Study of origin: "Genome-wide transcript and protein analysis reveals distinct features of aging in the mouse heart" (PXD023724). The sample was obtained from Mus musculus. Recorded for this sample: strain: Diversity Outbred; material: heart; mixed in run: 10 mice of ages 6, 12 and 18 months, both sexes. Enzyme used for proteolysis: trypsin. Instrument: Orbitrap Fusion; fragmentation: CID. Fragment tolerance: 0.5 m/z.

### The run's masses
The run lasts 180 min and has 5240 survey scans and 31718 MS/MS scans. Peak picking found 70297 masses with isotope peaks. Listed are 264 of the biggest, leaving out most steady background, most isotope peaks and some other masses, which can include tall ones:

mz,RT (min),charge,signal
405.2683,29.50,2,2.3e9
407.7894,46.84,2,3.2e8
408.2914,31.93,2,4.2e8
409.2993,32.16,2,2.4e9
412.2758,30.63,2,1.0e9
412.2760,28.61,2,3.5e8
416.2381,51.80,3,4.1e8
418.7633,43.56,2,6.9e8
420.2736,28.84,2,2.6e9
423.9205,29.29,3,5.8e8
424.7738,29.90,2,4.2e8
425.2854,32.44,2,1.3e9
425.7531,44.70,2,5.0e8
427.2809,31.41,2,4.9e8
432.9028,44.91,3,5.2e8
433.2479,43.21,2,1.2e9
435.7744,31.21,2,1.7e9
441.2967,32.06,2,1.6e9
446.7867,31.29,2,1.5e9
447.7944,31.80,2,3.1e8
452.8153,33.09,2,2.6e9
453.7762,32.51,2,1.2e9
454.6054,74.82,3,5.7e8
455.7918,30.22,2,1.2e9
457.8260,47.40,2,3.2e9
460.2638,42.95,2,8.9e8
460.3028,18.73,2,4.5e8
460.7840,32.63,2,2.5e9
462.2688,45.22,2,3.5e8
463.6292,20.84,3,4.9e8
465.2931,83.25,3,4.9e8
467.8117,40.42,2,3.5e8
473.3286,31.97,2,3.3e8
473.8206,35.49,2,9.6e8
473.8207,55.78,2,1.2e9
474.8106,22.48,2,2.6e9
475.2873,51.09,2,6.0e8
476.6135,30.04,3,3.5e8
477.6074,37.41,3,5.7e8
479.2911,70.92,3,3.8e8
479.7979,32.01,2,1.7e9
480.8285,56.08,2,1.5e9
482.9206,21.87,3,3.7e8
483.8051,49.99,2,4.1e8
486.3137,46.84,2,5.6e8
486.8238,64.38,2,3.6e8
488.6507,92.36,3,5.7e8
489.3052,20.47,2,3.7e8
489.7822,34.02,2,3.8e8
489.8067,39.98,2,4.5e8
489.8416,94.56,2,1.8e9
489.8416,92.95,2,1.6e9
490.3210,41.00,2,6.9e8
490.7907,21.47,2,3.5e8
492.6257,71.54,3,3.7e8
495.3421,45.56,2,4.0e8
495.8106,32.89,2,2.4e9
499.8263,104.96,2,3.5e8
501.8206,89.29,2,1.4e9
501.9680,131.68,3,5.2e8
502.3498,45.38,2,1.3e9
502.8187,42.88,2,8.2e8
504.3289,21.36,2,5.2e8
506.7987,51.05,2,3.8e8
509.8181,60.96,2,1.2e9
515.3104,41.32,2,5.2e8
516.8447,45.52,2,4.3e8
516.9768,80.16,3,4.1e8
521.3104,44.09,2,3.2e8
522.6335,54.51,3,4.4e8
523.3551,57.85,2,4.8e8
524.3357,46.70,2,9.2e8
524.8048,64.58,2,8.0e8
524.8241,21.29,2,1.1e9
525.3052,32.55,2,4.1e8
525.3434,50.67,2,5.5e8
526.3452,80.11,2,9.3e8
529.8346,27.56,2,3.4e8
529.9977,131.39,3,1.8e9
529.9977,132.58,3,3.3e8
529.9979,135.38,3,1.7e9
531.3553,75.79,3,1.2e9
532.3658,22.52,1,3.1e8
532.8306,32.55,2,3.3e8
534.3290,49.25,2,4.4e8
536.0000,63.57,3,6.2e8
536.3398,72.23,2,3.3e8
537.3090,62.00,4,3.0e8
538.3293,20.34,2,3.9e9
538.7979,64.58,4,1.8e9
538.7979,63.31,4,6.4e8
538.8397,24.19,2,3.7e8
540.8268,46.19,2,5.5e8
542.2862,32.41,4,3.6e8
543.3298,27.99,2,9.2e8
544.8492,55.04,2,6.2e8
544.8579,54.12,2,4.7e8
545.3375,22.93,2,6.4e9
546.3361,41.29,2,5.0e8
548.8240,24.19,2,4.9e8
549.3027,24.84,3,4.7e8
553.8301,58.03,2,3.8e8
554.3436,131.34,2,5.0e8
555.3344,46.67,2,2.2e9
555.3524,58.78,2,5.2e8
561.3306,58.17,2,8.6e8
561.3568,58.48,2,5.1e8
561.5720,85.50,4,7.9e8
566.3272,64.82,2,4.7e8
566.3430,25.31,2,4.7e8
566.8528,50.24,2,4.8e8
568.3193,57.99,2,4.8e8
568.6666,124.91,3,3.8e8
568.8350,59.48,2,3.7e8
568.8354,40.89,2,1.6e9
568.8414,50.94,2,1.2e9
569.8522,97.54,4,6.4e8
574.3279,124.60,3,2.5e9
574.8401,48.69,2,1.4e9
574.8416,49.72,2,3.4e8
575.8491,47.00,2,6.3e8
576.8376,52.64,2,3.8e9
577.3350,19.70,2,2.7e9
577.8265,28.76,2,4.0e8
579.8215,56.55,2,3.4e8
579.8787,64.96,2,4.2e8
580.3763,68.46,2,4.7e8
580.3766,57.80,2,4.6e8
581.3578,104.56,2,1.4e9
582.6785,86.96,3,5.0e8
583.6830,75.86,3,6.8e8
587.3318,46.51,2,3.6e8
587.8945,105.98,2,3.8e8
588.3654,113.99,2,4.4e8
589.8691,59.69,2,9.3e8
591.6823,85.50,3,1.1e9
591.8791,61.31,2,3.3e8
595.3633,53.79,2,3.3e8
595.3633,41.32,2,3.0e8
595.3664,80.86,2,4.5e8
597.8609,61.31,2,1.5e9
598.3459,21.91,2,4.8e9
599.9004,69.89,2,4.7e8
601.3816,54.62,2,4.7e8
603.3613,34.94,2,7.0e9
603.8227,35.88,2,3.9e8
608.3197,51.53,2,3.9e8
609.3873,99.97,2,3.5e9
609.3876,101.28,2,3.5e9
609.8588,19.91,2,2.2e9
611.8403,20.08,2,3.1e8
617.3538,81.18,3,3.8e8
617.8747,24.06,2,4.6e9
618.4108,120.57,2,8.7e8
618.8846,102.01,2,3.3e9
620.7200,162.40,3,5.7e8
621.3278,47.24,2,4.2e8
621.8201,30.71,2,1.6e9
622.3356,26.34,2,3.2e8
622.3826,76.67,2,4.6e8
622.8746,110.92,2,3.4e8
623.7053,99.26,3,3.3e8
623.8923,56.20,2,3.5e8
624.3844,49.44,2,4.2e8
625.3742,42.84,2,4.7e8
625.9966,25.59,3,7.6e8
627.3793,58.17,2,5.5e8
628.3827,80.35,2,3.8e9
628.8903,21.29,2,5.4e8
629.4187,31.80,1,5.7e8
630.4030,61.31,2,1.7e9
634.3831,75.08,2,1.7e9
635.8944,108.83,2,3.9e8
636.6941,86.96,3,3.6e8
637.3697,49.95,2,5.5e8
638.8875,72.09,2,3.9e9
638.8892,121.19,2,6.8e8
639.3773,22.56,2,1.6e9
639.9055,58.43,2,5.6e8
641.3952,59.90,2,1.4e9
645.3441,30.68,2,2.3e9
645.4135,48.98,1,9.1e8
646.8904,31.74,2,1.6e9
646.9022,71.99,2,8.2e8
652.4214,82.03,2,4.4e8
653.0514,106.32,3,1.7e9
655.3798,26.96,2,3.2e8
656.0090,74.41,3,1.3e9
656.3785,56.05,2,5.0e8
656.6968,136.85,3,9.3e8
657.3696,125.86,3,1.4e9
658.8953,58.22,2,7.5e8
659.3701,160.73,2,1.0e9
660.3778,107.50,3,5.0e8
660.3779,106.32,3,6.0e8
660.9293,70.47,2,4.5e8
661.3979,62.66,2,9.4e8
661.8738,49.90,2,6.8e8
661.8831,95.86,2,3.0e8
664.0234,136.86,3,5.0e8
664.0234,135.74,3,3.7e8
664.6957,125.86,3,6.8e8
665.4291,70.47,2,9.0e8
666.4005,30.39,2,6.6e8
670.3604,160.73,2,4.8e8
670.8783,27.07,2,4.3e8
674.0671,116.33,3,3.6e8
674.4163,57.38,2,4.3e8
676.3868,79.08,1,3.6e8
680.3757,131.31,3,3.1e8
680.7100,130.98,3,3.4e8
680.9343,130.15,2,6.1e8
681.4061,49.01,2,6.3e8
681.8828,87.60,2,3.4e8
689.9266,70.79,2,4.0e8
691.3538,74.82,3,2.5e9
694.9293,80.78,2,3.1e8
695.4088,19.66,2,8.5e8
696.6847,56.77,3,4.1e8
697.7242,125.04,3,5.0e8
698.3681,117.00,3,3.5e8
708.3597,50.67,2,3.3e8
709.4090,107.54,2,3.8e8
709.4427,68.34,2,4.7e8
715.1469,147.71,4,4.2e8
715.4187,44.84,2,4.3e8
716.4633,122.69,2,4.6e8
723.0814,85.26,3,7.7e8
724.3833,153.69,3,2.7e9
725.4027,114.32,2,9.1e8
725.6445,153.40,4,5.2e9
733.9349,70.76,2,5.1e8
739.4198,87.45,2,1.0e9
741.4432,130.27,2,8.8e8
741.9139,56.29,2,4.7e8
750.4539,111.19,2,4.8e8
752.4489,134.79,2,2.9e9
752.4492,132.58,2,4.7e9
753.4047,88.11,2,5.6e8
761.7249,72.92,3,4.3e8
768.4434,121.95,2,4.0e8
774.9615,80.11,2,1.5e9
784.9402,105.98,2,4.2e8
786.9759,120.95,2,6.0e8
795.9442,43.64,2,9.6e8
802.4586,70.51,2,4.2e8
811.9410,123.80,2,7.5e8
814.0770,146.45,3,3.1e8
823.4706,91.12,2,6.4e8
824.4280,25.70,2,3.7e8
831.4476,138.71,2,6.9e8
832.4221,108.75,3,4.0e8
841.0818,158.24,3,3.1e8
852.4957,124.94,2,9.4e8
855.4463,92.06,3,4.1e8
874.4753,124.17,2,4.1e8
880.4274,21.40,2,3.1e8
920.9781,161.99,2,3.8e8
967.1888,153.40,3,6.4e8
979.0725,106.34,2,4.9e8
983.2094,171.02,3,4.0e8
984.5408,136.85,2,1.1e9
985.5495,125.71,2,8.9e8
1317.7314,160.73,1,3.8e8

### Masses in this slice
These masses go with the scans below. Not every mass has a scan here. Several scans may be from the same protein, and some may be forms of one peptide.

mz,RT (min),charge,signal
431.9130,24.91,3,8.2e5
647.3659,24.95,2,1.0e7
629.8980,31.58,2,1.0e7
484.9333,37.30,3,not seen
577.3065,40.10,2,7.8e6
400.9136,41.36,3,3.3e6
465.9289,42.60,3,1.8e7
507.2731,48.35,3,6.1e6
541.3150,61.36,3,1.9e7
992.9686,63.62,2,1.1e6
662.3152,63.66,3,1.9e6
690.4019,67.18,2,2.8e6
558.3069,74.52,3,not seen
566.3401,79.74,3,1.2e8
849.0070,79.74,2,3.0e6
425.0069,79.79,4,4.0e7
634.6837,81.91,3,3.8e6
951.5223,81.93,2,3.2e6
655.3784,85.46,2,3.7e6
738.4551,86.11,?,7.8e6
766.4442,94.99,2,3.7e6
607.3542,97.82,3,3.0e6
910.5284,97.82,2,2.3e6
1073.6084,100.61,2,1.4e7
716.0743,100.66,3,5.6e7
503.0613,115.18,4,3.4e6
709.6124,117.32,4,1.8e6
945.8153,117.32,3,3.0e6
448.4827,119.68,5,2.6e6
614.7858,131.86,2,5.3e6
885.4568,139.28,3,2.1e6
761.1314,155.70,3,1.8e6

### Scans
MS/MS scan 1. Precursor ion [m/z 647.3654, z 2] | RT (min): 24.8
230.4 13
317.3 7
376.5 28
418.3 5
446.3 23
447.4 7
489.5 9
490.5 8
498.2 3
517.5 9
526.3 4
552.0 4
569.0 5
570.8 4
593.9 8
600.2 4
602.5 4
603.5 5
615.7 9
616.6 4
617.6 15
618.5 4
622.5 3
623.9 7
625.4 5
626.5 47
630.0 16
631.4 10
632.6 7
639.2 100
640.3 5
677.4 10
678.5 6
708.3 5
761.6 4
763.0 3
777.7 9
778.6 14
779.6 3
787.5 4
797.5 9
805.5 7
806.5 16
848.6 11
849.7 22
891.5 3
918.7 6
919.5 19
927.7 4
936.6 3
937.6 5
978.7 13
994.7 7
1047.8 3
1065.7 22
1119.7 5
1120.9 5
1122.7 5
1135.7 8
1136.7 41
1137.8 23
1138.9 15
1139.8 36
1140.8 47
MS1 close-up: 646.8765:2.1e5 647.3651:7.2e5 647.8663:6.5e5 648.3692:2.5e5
Peptide call: (tmt)-SEAC(cam)QLK(tmt), probability 0.98
Labelled peaks: 376.5 -> y1, 489.5 -> y2, 617.6 -> y3, 777.7 -> y4, 848.6 -> y5, 317.3 -> b1, 446.3 -> b2, 517.5 -> b3, 677.4 -> b4, 805.5 -> b5, 918.7 -> b6, 787.5 -> b5-H2O, 418.3 -> a2, 447.4 -> b2 13C, 618.5 -> y3 13C

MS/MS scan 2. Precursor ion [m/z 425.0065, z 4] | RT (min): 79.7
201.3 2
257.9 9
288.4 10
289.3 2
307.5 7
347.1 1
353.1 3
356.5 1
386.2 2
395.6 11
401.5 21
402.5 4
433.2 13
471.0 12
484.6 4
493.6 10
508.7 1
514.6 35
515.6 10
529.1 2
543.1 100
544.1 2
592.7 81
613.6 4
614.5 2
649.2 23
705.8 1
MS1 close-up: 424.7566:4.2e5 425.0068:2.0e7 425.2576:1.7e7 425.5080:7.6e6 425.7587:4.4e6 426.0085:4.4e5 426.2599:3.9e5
Peptide call: (tmt)-RHPDYSVVLLLR, probability 0.99
Labelled peaks: 288.4 -> y2, 401.5 -> y3, 514.6 -> y4, 257.9 -> y4²⁺, 613.6 -> y5, 307.5 -> y5²⁺, 493.6 -> b6²⁺, 543.1 -> b7²⁺, 592.7 -> b8²⁺, 395.6 -> b8³⁺, 649.2 -> b9²⁺, 433.2 -> b9³⁺, 471.0 -> b10³⁺, 484.6 -> b6-H2O²⁺, 402.5 -> y3 13C, 515.6 -> y4 13C, 614.5 -> y5 13C

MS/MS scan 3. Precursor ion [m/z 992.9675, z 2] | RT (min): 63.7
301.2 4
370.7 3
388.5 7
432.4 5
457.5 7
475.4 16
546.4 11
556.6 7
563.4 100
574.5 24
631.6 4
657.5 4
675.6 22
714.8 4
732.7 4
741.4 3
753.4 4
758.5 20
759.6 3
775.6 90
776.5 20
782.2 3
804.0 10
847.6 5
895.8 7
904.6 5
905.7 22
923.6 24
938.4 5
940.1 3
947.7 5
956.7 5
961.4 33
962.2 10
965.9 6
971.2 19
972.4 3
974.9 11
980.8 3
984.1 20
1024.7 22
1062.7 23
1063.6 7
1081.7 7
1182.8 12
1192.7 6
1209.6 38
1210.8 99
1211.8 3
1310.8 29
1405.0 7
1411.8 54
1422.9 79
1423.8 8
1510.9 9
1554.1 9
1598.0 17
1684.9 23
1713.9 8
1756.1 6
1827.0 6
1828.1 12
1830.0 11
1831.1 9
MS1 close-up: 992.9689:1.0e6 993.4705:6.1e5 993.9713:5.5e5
Peptide call: (tmt)-ASSVTTFTGEPN(deam)MC(cam)PR, probability 0.99
Labelled peaks: 432.4 -> y3, 563.4 -> y4, 775.6 -> y6, 904.6 -> y7, 961.4 -> y8, 1062.7 -> y9, 1209.6 -> y10, 1310.8 -> y11, 1411.8 -> y12, 1510.9 -> y13, 1598.0 -> y14, 1684.9 -> y15, 388.5 -> b2, 475.4 -> b3, 574.5 -> b4, 675.6 -> b5, 923.6 -> b7, 1024.7 -> b8, 1081.7 -> b9, 1210.8 -> b10, 1422.9 -> b12, 1554.1 -> b13, 1713.9 -> b14, 457.5 -> b3-H2O, 556.6 -> b4-H2O, 657.5 -> b5-H2O, 905.7 -> b7-H2O, 1405.0 -> b12-H2O, 895.8 -> a7, 1182.8 -> a10, 546.4 -> a4 or y4-NH3, 758.5 -> y6-NH3 or b6-H2O, 984.1 -> p-H2O²⁺, 1063.6 -> y9 13C, 1211.8 -> b10 13C, 1423.8 -> b12 13C

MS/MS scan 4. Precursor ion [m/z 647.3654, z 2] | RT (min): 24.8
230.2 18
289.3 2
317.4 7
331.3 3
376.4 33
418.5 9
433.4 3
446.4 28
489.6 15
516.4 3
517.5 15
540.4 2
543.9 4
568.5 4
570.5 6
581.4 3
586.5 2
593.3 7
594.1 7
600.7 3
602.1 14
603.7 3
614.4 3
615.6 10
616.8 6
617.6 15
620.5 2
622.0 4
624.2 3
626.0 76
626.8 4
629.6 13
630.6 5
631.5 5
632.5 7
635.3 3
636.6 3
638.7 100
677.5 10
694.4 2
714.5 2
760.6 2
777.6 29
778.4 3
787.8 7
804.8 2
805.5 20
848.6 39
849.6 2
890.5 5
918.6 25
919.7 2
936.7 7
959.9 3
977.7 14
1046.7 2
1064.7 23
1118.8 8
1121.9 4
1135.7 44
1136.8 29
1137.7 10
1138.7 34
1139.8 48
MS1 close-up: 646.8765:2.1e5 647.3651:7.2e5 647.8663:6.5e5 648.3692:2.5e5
Same precursor as scan 1 and at about the same time. Shared peaks include scan 1's b3, b4, b5, b6, y1, y3, y4 and y5.
Peptide call: (tmt)-SEAC(cam)QLK(tmt), probability 0.99
Labelled peaks: 376.4 -> y1, 617.6 -> y3, 777.6 -> y4, 848.6 -> y5, 977.7 -> y6, 317.4 -> b1, 446.4 -> b2, 517.5 -> b3, 677.5 -> b4, 805.5 -> b5, 918.6 -> b6, 760.6 -> y4-NH3, 289.3 -> a1, 418.5 -> a2, 489.6 -> y2 or y6²⁺, 638.7 -> p-H2O²⁺, 849.6 -> y5 13C, 919.7 -> b6 13C

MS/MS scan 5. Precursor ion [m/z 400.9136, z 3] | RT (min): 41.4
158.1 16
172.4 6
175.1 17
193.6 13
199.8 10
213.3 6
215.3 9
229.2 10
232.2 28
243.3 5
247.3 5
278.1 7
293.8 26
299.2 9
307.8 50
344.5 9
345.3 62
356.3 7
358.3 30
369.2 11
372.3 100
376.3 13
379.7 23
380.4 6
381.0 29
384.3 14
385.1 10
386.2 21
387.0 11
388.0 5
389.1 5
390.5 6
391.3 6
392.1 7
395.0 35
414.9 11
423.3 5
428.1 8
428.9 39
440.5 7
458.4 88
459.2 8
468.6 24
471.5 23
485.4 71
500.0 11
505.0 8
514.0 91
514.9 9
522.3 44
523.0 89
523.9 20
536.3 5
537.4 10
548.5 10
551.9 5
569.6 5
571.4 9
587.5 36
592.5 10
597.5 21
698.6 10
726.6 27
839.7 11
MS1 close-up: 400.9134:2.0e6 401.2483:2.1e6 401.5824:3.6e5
Peptide call: (tmt)-RVEELLGR, probability 0.90; alternatively (tmt)-DLEALVRR, probability 0.05
More than one peptide fits the precursor and some of the fragments.
Labelled peaks for the leading candidate: 175.1 -> y1, 232.2 -> y2, 345.3 -> y3, 458.4 -> y4, 587.5 -> y5, 193.6 -> b1²⁺, 243.3 -> b2²⁺, 307.8 -> b3²⁺, 372.3 -> b4²⁺, 428.9 -> b5²⁺, 514.0 -> b7²⁺, 158.1 -> y1-NH3, 505.0 -> b7-H2O²⁺, 358.3 -> a1, 485.4 -> b2 or b6²⁺, 395.0 -> p-H2O³⁺, 459.2 -> y4 13C

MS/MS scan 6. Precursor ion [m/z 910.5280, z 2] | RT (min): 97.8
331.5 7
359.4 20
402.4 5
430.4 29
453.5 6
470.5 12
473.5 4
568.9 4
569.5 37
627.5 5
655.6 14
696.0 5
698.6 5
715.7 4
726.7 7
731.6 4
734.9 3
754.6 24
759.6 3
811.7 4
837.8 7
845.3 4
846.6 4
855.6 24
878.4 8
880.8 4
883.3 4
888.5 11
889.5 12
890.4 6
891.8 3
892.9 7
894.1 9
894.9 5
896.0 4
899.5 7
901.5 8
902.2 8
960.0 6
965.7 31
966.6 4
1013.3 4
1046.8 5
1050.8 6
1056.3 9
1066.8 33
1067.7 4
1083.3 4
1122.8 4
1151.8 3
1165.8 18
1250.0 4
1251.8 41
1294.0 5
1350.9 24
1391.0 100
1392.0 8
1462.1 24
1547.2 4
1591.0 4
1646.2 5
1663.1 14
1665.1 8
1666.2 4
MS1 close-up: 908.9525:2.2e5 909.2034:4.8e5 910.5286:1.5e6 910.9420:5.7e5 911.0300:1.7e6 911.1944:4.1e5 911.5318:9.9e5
Peptide call: (tmt)-EAPQVTGPIEVPVVR, probability 0.99
Labelled peaks: 470.5 -> y4, 569.5 -> y5, 698.6 -> y6, 811.7 -> y7, 965.7 -> y9, 1066.8 -> y10, 1165.8 -> y11, 1294.0 -> y12, 1391.0 -> y13, 696.0 -> y13²⁺, 1462.1 -> y14, 731.6 -> y14²⁺, 359.4 -> b1, 430.4 -> b2, 655.6 -> b4, 754.6 -> b5, 855.6 -> b6, 1122.8 -> b9, 1251.8 -> b10, 1350.9 -> b11, 1646.2 -> b14, 453.5 -> y4-NH3, 331.5 -> a1, 402.4 -> a2, 627.5 -> a4, 726.7 -> a5, 901.5 -> p-H2O²⁺, 966.6 -> y9 13C, 1067.7 -> y10 13C, 1392.0 -> y13 13C

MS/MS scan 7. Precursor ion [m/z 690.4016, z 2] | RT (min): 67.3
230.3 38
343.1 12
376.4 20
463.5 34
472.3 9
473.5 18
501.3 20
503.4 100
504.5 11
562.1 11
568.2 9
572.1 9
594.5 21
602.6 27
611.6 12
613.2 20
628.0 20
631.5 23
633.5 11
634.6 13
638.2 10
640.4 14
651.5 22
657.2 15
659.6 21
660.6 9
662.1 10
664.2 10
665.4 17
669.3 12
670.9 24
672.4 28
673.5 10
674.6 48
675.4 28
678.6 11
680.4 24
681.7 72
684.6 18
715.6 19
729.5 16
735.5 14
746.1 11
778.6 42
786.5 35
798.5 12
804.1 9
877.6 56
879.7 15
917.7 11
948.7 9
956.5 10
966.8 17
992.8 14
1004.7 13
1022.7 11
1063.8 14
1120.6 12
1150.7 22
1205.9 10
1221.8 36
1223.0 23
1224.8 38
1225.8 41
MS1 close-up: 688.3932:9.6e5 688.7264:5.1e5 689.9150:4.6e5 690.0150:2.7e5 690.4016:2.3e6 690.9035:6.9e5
Peptide call: (tmt)-SADVLAMSK(tmt), probability 0.99
Labelled peaks: 376.4 -> y1, 463.5 -> y2, 594.5 -> y3, 665.4 -> y4, 778.6 -> y5, 877.6 -> y6, 992.8 -> y7, 1063.8 -> y8, 503.4 -> b3, 602.6 -> b4, 715.6 -> b5, 786.5 -> b6, 917.7 -> b7, 1004.7 -> b8, 681.7 -> p-H2O²⁺, 504.5 -> b3 13C

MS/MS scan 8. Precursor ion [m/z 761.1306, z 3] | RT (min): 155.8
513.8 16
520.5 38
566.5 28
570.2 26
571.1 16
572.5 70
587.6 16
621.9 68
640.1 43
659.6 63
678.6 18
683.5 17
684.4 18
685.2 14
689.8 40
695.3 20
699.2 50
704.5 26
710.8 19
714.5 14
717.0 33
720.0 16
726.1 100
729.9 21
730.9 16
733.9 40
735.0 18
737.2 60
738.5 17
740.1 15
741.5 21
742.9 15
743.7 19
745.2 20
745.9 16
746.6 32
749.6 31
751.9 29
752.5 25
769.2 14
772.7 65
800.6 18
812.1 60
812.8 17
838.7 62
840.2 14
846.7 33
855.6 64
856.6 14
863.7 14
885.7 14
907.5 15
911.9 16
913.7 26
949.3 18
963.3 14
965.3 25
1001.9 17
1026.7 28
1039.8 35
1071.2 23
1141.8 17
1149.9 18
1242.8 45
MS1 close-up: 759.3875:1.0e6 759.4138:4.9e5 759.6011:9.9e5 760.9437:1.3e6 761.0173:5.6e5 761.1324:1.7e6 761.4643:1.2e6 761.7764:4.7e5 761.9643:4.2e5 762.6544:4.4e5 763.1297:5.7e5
Peptide call: (tmt)-ETQVILLDTPGIISPVK(tmt), probability 0.99
Labelled peaks: 572.5 -> y3, 659.6 -> y4, 772.7 -> y5, 885.7 -> y6, 1039.8 -> y8, 520.5 -> y8²⁺, 741.5 -> y12²⁺, 911.9 -> y15²⁺, 800.6 -> b5, 913.7 -> b6, 1026.7 -> b7, 1141.8 -> b8, 1242.8 -> b9, 621.9 -> b9²⁺, 699.2 -> b11²⁺, 812.1 -> b13²⁺, 855.6 -> b14²⁺, 746.6 -> b12-H2O²⁺, 846.7 -> b14-H2O²⁺

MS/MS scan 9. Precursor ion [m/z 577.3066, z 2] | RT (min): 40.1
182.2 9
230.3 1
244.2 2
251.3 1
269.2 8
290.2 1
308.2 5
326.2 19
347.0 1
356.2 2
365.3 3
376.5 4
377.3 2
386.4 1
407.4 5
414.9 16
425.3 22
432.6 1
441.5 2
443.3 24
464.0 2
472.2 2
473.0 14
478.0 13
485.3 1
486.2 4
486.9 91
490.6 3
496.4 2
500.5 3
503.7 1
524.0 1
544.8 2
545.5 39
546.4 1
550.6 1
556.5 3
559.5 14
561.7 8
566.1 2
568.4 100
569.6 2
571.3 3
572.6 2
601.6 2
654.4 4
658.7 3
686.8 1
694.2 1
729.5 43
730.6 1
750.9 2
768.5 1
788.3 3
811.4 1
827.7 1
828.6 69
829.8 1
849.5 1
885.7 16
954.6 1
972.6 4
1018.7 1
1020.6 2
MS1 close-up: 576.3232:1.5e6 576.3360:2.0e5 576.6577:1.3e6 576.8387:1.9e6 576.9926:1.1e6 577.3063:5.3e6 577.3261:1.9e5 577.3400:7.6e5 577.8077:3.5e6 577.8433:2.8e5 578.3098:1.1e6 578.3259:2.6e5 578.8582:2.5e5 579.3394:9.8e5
Peptide call: (tmt)-GVNTGAVGSY, probability 0.99
Labelled peaks: 182.2 -> y1, 269.2 -> y2, 326.2 -> y3, 425.3 -> y4, 496.4 -> y5, 654.4 -> y7, 500.5 -> b3, 729.5 -> b6, 828.6 -> b7, 885.7 -> b8, 972.6 -> b9, 308.2 -> y3-H2O, 407.4 -> y4-H2O, 568.4 -> p-H2O²⁺, 730.6 -> b6 13C, 829.8 -> b7 13C

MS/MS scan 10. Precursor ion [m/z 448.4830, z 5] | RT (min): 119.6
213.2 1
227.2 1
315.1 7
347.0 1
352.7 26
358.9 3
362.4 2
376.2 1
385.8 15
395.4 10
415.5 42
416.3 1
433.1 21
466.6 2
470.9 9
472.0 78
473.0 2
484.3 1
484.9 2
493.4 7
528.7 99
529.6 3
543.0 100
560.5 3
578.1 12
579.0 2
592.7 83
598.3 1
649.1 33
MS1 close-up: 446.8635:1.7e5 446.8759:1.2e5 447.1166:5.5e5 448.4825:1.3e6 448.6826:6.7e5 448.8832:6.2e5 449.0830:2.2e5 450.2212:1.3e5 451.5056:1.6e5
Relative to scan 2, this peptide measures about 541.38 Da heavier. Recurring here: scan 2's b6²⁺, b7²⁺, b8²⁺, b8³⁺, b9²⁺, b9³⁺ and b10³⁺. Shifted by that mass, divided by the ion's charge: that scan's y4²⁺ to 528.7 (y7²⁺ here), y5²⁺ to 578.1 (y8²⁺ here).
Peptide call: (tmt)-RHPDYSVVLLLRLAK(tmt), probability 0.99
Labelled peaks: 358.9 -> y4²⁺, 415.5 -> y5²⁺, 472.0 -> y6²⁺, 528.7 -> y7²⁺, 352.7 -> y7³⁺, 578.1 -> y8²⁺, 385.8 -> y8³⁺, 493.4 -> b6²⁺, 543.0 -> b7²⁺, 592.7 -> b8²⁺, 395.4 -> b8³⁺, 649.1 -> b9²⁺, 433.1 -> b9³⁺, 470.9 -> b10³⁺

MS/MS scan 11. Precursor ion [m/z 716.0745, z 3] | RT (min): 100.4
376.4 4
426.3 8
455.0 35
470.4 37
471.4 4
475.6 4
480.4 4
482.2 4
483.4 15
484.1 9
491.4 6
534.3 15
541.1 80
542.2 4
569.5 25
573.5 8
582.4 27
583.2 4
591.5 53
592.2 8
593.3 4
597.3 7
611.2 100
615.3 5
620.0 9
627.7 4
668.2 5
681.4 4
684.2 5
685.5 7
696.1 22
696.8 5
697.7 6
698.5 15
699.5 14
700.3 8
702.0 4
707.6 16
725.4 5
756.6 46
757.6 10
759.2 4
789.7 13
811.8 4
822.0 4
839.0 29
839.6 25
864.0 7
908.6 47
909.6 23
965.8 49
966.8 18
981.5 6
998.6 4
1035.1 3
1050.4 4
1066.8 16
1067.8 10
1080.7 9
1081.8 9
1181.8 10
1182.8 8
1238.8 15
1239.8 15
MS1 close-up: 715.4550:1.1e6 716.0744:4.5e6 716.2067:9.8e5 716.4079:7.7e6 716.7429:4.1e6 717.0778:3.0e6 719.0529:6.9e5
Compared with scan 6, this peptide measures about 326.16 Da heavier. The peaks in common include scan 6's y4, y5, y6, y7, y9, y10 and y13²⁺. Moved by the same mass: that scan's b1 to 685.5 (b4 here), b2 to 756.6 (b5 here), b4 to 981.5 (b7 here), b5 to 1080.7 (b8 here), b6 to 1181.8 (b9 here).
Peptide call: (tmt)-PQTEAPQVTGPIEVPVVR, probability 0.99
Labelled peaks: 470.4 -> y4, 569.5 -> y5, 698.5 -> y6, 811.8 -> y7, 908.6 -> y8, 455.0 -> y8²⁺, 965.8 -> y9, 483.4 -> y9²⁺, 1066.8 -> y10, 534.3 -> y10²⁺, 696.1 -> y13²⁺, 685.5 -> b4, 756.6 -> b5, 981.5 -> b7, 1080.7 -> b8, 541.1 -> b8²⁺, 1181.8 -> b9, 591.5 -> b9²⁺, 1238.8 -> b10, 620.0 -> b10²⁺, 789.7 -> b13²⁺, 839.0 -> b14²⁺, 582.4 -> b9-H2O²⁺, 611.2 -> b10-H2O²⁺, 471.4 -> y4 13C, 757.6 -> b5 13C, 909.6 -> y8 13C, 966.8 -> y9 13C, 1067.8 -> y10 13C, 1182.8 -> b9 13C

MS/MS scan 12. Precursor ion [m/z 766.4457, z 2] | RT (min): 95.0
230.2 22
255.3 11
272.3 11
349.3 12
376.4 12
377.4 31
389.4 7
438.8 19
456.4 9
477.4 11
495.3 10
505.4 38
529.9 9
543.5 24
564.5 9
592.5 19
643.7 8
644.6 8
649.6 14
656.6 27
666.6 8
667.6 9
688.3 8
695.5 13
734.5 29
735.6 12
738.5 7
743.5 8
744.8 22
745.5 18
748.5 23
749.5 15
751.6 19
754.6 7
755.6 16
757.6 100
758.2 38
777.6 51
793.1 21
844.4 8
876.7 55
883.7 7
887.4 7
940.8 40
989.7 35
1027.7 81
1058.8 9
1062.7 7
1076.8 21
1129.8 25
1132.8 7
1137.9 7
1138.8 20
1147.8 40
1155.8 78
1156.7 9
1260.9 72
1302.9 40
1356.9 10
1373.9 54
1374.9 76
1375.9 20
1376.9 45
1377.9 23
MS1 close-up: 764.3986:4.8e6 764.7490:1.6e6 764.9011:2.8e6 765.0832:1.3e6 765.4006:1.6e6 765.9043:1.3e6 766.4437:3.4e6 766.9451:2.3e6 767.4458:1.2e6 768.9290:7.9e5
Peptide call: (tmt)-FQSGQVLSALPR, probability 0.99
Labelled peaks: 272.3 -> y2, 456.4 -> y4, 543.5 -> y5, 656.6 -> y6, 755.6 -> y7, 883.7 -> y8, 940.8 -> y9, 1027.7 -> y10, 1155.8 -> y11, 377.4 -> b1, 505.4 -> b2, 592.5 -> b3, 649.6 -> b4, 777.6 -> b5, 876.7 -> b6, 989.7 -> b7, 1076.8 -> b8, 1147.8 -> b9, 1260.9 -> b10, 255.3 -> y2-NH3, 738.5 -> y7-NH3, 1137.9 -> y11-H2O, 1138.8 -> y11-NH3, 1058.8 -> b8-H2O, 1129.8 -> b9-H2O, 349.3 -> a1, 477.4 -> a2, 564.5 -> a3, 757.6 -> p-H2O²⁺, 1156.7 -> y11 13C

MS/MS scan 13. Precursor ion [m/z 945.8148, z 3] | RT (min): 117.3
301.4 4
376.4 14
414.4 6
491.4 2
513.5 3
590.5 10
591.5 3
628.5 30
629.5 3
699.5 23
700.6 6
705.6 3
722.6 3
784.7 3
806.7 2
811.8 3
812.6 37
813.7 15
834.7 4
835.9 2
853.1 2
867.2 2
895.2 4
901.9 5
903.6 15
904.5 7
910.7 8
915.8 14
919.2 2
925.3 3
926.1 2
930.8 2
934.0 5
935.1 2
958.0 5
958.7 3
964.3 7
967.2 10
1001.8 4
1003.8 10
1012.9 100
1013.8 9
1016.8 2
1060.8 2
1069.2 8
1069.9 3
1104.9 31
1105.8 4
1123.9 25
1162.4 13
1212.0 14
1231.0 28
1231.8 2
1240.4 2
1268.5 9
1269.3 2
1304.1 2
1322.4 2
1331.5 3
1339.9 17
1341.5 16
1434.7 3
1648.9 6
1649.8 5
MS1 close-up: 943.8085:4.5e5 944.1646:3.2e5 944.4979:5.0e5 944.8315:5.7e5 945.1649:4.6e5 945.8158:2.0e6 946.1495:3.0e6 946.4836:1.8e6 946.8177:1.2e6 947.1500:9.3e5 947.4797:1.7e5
Peptide call: (tmt)-AIVDALPPPC(cam)ESAC(cam)SLPTDVDK(tmt) with a sodium ion in place of a proton (+21.982 Da) (unlocalised), probability 0.90
Labelled peaks: 376.4 -> y1, 491.4 -> y2, 590.5 -> y3, 705.6 -> y4, 903.6 -> y6, 1016.8 -> y7, 915.8 -> y14²⁺, 964.3 -> y15²⁺, 1012.9 -> y16²⁺, 1069.2 -> y17²⁺, 1104.9 -> y18²⁺, 1162.4 -> y19²⁺, 1212.0 -> y20²⁺, 1268.5 -> y21²⁺, 301.4 -> b1, 414.4 -> b2, 513.5 -> b3, 628.5 -> b4, 699.5 -> b5, 812.6 -> b6, 910.7 -> b15²⁺, 967.2 -> b16²⁺, 1123.9 -> b19²⁺, 1231.0 -> b21²⁺, 591.5 -> y3 13C, 629.5 -> b4 13C, 700.6 -> b5 13C, 813.7 -> b6 13C, 904.5 -> y6 13C

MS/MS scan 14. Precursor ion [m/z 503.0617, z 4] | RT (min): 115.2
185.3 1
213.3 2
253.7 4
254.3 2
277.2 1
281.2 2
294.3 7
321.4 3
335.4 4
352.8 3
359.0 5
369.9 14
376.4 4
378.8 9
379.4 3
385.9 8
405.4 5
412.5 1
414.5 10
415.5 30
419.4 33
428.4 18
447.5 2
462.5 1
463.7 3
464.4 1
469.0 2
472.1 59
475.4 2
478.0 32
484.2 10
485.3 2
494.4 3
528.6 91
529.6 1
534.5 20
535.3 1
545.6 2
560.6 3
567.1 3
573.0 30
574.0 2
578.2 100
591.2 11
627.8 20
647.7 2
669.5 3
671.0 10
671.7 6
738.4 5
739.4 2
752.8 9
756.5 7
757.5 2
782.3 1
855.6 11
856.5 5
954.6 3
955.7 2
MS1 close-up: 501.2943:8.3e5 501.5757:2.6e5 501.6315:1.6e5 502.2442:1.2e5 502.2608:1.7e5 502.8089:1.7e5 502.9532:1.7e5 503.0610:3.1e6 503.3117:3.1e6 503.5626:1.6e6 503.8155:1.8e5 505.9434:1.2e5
Relative to scan 10, the neutral mass is about 229.16 Da lighter. The peaks in common include that scan's y4²⁺, y5²⁺, y6²⁺, y7²⁺, y7³⁺ and y8²⁺. Shifted by that mass, divided by the ion's charge: that scan's b6²⁺ to 378.8, b7²⁺ to 428.4, b8²⁺ to 478.0, b9²⁺ to 534.5.
Peptide call: RHPDYSVVLLLRLAK(tmt), probability 0.99
Labelled peaks: 376.4 -> y1, 560.6 -> y3, 359.0 -> y4²⁺, 415.5 -> y5²⁺, 472.1 -> y6²⁺, 528.6 -> y7²⁺, 352.8 -> y7³⁺, 578.2 -> y8²⁺, 627.8 -> y9²⁺, 671.0 -> y10²⁺, 752.8 -> y11²⁺, 573.0 -> y13³⁺, 294.3 -> b2, 253.7 -> b4²⁺, 669.5 -> b5, 335.4 -> b5²⁺, 756.5 -> b6, 378.8 -> b6²⁺, 855.6 -> b7, 428.4 -> b7²⁺, 954.6 -> b8, 478.0 -> b8²⁺, 534.5 -> b9²⁺, 591.2 -> b10²⁺, 484.2 -> b12³⁺, 738.4 -> b6-H2O, 369.9 -> b6-H2O²⁺, 419.4 -> b7-H2O²⁺, 469.0 -> b8-H2O²⁺, 757.5 -> b6 13C, 856.5 -> b7 13C, 955.7 -> b8 13C

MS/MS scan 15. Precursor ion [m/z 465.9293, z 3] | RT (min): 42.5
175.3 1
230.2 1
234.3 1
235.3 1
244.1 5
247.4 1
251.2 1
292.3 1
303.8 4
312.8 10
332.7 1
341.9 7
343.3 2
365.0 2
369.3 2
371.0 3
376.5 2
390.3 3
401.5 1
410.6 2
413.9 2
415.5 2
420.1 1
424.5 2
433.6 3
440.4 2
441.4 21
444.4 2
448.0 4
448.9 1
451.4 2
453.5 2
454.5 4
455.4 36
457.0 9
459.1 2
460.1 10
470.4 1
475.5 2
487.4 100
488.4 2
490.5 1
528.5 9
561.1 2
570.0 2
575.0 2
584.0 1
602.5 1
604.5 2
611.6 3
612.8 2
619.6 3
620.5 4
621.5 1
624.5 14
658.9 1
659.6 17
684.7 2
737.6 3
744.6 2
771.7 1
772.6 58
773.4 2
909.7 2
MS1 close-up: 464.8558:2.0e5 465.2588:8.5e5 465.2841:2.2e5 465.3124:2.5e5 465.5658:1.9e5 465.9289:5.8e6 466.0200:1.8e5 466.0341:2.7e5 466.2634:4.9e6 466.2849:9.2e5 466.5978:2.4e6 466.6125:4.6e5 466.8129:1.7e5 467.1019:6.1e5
Peptide call: (tmt)-IQGMLHPNTR, probability 0.99
Labelled peaks: 390.3 -> y3, 487.4 -> y4, 624.5 -> y5, 312.8 -> y5²⁺, 737.6 -> y6, 369.3 -> y6²⁺, 343.3 -> b1, 528.5 -> b3, 659.6 -> b4, 772.6 -> b5, 909.7 -> b6, 455.4 -> b6²⁺, 611.6 -> b9²⁺, 460.1 -> p-H2O³⁺, 488.4 -> y4 13C

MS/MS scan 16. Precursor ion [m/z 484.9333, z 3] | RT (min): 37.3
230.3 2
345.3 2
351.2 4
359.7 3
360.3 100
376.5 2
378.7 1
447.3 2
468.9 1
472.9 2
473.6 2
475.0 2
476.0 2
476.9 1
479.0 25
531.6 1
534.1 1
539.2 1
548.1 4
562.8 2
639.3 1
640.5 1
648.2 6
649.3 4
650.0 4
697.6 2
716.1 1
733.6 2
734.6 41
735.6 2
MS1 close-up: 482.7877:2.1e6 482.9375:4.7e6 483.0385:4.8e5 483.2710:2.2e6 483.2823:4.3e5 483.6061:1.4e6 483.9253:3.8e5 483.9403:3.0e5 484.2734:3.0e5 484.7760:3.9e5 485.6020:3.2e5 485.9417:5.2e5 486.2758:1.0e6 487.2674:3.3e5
Peptide call: no reliable match

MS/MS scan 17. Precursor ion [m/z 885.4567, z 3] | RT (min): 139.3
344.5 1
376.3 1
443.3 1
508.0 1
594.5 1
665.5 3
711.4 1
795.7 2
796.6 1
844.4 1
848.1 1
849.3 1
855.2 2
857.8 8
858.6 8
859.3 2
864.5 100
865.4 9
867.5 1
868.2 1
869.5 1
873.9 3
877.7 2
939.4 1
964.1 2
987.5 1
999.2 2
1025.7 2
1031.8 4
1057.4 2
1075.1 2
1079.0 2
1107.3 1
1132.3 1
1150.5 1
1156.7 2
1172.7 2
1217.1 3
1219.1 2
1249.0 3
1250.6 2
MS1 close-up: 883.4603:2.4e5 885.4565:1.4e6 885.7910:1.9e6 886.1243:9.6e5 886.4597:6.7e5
Peptide call: (tmt)-NVVSQFVSSM(ox)SASADVLAMSK(tmt) + a sodium ion in place of a proton (+21.982 Da) (site open), probability 0.40; alternatively other, probability 0.60
Labelled peaks: 665.5 -> y4, 877.7 -> y6

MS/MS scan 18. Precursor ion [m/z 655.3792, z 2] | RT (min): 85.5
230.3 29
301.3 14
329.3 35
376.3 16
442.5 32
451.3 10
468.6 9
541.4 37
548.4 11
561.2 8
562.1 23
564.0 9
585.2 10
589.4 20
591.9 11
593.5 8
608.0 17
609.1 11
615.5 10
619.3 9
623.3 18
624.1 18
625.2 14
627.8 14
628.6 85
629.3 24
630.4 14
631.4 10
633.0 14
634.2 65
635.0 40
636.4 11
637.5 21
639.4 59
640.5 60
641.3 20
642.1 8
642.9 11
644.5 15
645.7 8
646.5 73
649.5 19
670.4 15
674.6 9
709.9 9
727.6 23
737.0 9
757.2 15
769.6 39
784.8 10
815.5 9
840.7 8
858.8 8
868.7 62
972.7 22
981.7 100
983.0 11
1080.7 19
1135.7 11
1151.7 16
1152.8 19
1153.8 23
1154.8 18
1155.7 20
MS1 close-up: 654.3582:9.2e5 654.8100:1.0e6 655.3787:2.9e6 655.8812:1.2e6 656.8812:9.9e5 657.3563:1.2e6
Peptide call: (tmt)-VIVVSMNYR, probability 0.99
Labelled peaks: 670.4 -> y5, 769.6 -> y6, 868.7 -> y7, 981.7 -> y8, 329.3 -> b1, 442.5 -> b2, 541.4 -> b3, 640.5 -> b4, 727.6 -> b5, 858.8 -> b6, 972.7 -> b7, 1135.7 -> b8, 840.7 -> b6-H2O, 301.3 -> a1, 646.5 -> p-H2O²⁺

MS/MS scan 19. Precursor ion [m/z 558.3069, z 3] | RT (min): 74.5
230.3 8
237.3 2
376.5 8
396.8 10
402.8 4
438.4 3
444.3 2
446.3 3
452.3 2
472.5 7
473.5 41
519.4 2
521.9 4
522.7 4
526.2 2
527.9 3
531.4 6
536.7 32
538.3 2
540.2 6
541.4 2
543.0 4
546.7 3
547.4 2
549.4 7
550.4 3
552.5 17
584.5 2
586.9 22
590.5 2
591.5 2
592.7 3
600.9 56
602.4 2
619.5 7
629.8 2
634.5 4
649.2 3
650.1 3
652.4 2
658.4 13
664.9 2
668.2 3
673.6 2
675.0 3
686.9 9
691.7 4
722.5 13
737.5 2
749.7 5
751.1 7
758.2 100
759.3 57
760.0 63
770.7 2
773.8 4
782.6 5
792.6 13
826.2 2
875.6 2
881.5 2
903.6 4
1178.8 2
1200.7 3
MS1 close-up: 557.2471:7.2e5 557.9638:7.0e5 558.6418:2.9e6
Peptide call: (tmt)-AGNFYVPAEPK(tmt) with a sodium ion in place of a proton (+21.982 Da); the site is not settled, probability 0.90
Labelled peaks: 376.5 -> y1, 473.5 -> y2, 792.6 -> y5, 396.8 -> y5²⁺, 446.3 -> y6²⁺, 527.9 -> y7²⁺, 658.4 -> y9²⁺, 686.9 -> y10²⁺, 472.5 -> b3, 619.5 -> b4, 782.6 -> b5, 881.5 -> b6, 1200.7 -> b9, 600.9 -> b9²⁺, 552.5 -> p-H2O³⁺

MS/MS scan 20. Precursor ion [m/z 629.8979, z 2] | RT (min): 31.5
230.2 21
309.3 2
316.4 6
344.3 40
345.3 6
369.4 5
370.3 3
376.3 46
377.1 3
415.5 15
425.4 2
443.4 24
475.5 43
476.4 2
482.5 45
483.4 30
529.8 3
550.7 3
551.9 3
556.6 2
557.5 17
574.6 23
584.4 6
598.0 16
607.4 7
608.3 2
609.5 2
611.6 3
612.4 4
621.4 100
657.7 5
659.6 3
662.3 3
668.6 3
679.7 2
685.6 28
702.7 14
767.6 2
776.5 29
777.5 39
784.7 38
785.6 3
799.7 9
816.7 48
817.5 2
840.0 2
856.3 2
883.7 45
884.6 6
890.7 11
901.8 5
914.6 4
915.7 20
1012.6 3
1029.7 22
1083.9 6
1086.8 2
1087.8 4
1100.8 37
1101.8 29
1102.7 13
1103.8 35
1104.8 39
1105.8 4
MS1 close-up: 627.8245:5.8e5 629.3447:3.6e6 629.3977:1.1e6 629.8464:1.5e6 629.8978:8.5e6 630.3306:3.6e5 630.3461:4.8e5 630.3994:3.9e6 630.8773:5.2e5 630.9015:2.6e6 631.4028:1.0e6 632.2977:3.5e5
Peptide call: (tmt)-NVNQVVK(tmt), probability 0.99
Labelled peaks: 376.3 -> y1, 475.5 -> y2, 574.6 -> y3, 702.7 -> y4, 816.7 -> y5, 915.7 -> y6, 344.3 -> b1, 443.4 -> b2, 557.5 -> b3, 685.6 -> b4, 784.7 -> b5, 883.7 -> b6, 556.6 -> y3-H2O, 799.7 -> y5-NH3, 425.4 -> b2-H2O, 767.6 -> b5-NH3, 316.4 -> a1, 415.5 -> a2, 476.4 -> y2 13C, 785.6 -> b5 13C, 817.5 -> y5 13C, 884.6 -> b6 13C

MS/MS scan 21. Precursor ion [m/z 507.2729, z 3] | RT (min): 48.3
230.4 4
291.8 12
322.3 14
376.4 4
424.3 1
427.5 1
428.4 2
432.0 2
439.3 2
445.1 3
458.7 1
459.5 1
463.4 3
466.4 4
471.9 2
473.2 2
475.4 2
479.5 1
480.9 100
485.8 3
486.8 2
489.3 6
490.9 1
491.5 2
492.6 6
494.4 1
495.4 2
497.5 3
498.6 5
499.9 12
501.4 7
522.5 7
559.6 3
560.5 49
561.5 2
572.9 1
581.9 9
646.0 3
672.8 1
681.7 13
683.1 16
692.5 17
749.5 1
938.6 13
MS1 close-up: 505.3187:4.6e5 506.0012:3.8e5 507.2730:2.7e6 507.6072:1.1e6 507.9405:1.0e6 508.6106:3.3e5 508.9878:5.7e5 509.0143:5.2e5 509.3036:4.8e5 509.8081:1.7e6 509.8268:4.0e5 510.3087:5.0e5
Peptide call: no reliable match

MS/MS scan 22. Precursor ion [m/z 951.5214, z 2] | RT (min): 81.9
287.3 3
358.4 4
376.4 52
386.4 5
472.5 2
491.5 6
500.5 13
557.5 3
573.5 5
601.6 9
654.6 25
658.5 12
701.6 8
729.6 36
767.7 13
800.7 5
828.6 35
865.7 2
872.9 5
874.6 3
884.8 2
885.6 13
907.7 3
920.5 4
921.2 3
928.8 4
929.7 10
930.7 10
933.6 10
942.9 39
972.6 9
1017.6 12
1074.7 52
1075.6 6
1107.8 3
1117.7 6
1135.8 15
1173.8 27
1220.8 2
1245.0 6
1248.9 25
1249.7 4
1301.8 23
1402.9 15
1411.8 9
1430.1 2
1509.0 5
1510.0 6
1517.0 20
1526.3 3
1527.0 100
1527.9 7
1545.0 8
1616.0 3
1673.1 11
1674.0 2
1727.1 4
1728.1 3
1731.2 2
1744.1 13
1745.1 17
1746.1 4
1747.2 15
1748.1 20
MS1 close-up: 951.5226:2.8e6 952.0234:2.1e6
Against scan 9, this peptide measures about 748.43 Da heavier. The peaks in common include scan 9's b3, b6, b7, b8 and b9. Shifted by that mass: scan 9's y1 to 930.7 (y5 here), y2 to 1017.6 (y6 here), y3 to 1074.7 (y7 here), y4 to 1173.8 (y8 here), y5 to 1245.0 (y9 here).
Peptide call: (tmt)-GVNTGAVGSYIYDK(tmt), probability 0.99
Labelled peaks: 376.4 -> y1, 491.5 -> y2, 654.6 -> y3, 767.7 -> y4, 930.7 -> y5, 1017.6 -> y6, 1074.7 -> y7, 1173.8 -> y8, 1245.0 -> y9, 1301.8 -> y10, 1402.9 -> y11, 1517.0 -> y12, 1616.0 -> y13, 287.3 -> b1, 386.4 -> b2, 500.5 -> b3, 601.6 -> b4, 658.5 -> b5, 729.6 -> b6, 828.6 -> b7, 885.6 -> b8, 972.6 -> b9, 1135.8 -> b10, 1248.9 -> b11, 1411.8 -> b12, 1527.0 -> b13, 1117.7 -> b10-H2O, 1509.0 -> b13-H2O, 1510.0 -> b13-NH3, 472.5 -> a3, 573.5 -> a4, 701.6 -> a6, 800.7 -> a7, 1107.8 -> a10, 1220.8 -> a11, 942.9 -> p-H2O²⁺, 1075.6 -> y7 13C, 1249.7 -> b11 13C, 1527.9 -> b13 13C

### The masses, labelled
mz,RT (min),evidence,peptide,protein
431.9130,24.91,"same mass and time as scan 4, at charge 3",(tmt)-SEAC(cam)QLK(tmt),Trak1
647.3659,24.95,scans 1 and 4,(tmt)-SEAC(cam)QLK(tmt),Trak1
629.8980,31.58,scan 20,(tmt)-NVNQVVK(tmt),Trak1
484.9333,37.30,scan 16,unassigned,-
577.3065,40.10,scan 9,(tmt)-GVNTGAVGSY,Crip2
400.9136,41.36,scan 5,(tmt)-RVEELLGR,-
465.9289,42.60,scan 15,(tmt)-IQGMLHPNTR,Lamb2
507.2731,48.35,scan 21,unassigned,-
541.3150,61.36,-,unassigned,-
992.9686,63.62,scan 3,(tmt)-ASSVTTFTGEPN(deam)MC(cam)PR,Crip2
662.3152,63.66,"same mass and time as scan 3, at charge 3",(tmt)-ASSVTTFTGEPN(deam)MC(cam)PR,Crip2
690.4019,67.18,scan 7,(tmt)-SADVLAMSK(tmt),Uqcrfs1
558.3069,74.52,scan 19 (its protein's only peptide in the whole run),"(tmt)-AGNFYVPAEPK(tmt) plus a sodium ion in place of a proton (+21.982 Da), site not determined",Rpl7 (rests on one peptide)
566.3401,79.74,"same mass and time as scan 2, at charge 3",(tmt)-RHPDYSVVLLLR,"ALB of Homo sapiens, a contaminant"
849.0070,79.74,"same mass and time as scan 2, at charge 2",(tmt)-RHPDYSVVLLLR,"ALB of Homo sapiens, a contaminant"
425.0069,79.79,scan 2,(tmt)-RHPDYSVVLLLR,"ALB of Homo sapiens, a contaminant"
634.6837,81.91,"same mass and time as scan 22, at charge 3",(tmt)-GVNTGAVGSYIYDK(tmt),Crip2
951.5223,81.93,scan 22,(tmt)-GVNTGAVGSYIYDK(tmt),Crip2
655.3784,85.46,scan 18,(tmt)-VIVVSMNYR,Bche
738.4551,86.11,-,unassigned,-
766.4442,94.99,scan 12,(tmt)-FQSGQVLSALPR,Cpb2
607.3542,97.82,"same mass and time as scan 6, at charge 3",(tmt)-EAPQVTGPIEVPVVR,Crip2
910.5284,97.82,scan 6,(tmt)-EAPQVTGPIEVPVVR,Crip2
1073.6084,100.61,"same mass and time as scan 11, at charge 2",(tmt)-PQTEAPQVTGPIEVPVVR,Crip2
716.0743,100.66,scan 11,(tmt)-PQTEAPQVTGPIEVPVVR,Crip2
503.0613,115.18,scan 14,RHPDYSVVLLLRLAK(tmt),"ALB of Homo sapiens, a contaminant"
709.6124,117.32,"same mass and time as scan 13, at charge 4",(tmt)-AIVDALPPPC(cam)ESAC(cam)SLPTDVDK(tmt) with a sodium ion in place of a proton (+21.982 Da) (unlocalised),Ppa1
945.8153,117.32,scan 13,"(tmt)-AIVDALPPPC(cam)ESAC(cam)SLPTDVDK(tmt) and a sodium ion in place of a proton (+21.982 Da), position not fixed by the fragments",Ppa1
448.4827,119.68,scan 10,(tmt)-RHPDYSVVLLLRLAK(tmt),"ALB of Homo sapiens, a contaminant"
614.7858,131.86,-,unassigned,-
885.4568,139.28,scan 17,(tmt)-NVVSQFVSSM(ox)SASADVLAMSK(tmt) + a sodium ion in place of a proton (+21.982 Da) (site open) (only a guess),"Uqcrfs1, if the peptide is right"
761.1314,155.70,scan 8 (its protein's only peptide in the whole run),(tmt)-ETQVILLDTPGIISPVK(tmt),Eral1 (rests on one peptide)

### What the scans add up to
- Scans 1, 4 and 20: 2 peptides of Trafficking kinesin-binding protein 1 (Trak1, Q6PD31). These scans cover residues 228-234 and 405-411 of its 939 residues.
- Scans 2, 10 and 14: 2 peptides of Albumin (ALB, P02768, Homo sapiens), a common contaminant. These scans cover residues 361-375 of its 609 residues.
- Scans 3, 6, 9, 11 and 22: 5 peptides of Cysteine-rich protein 2 (Crip2, Q9DCT8). These scans cover residues 80-97, 113-128 and 187-200 of its 208 residues.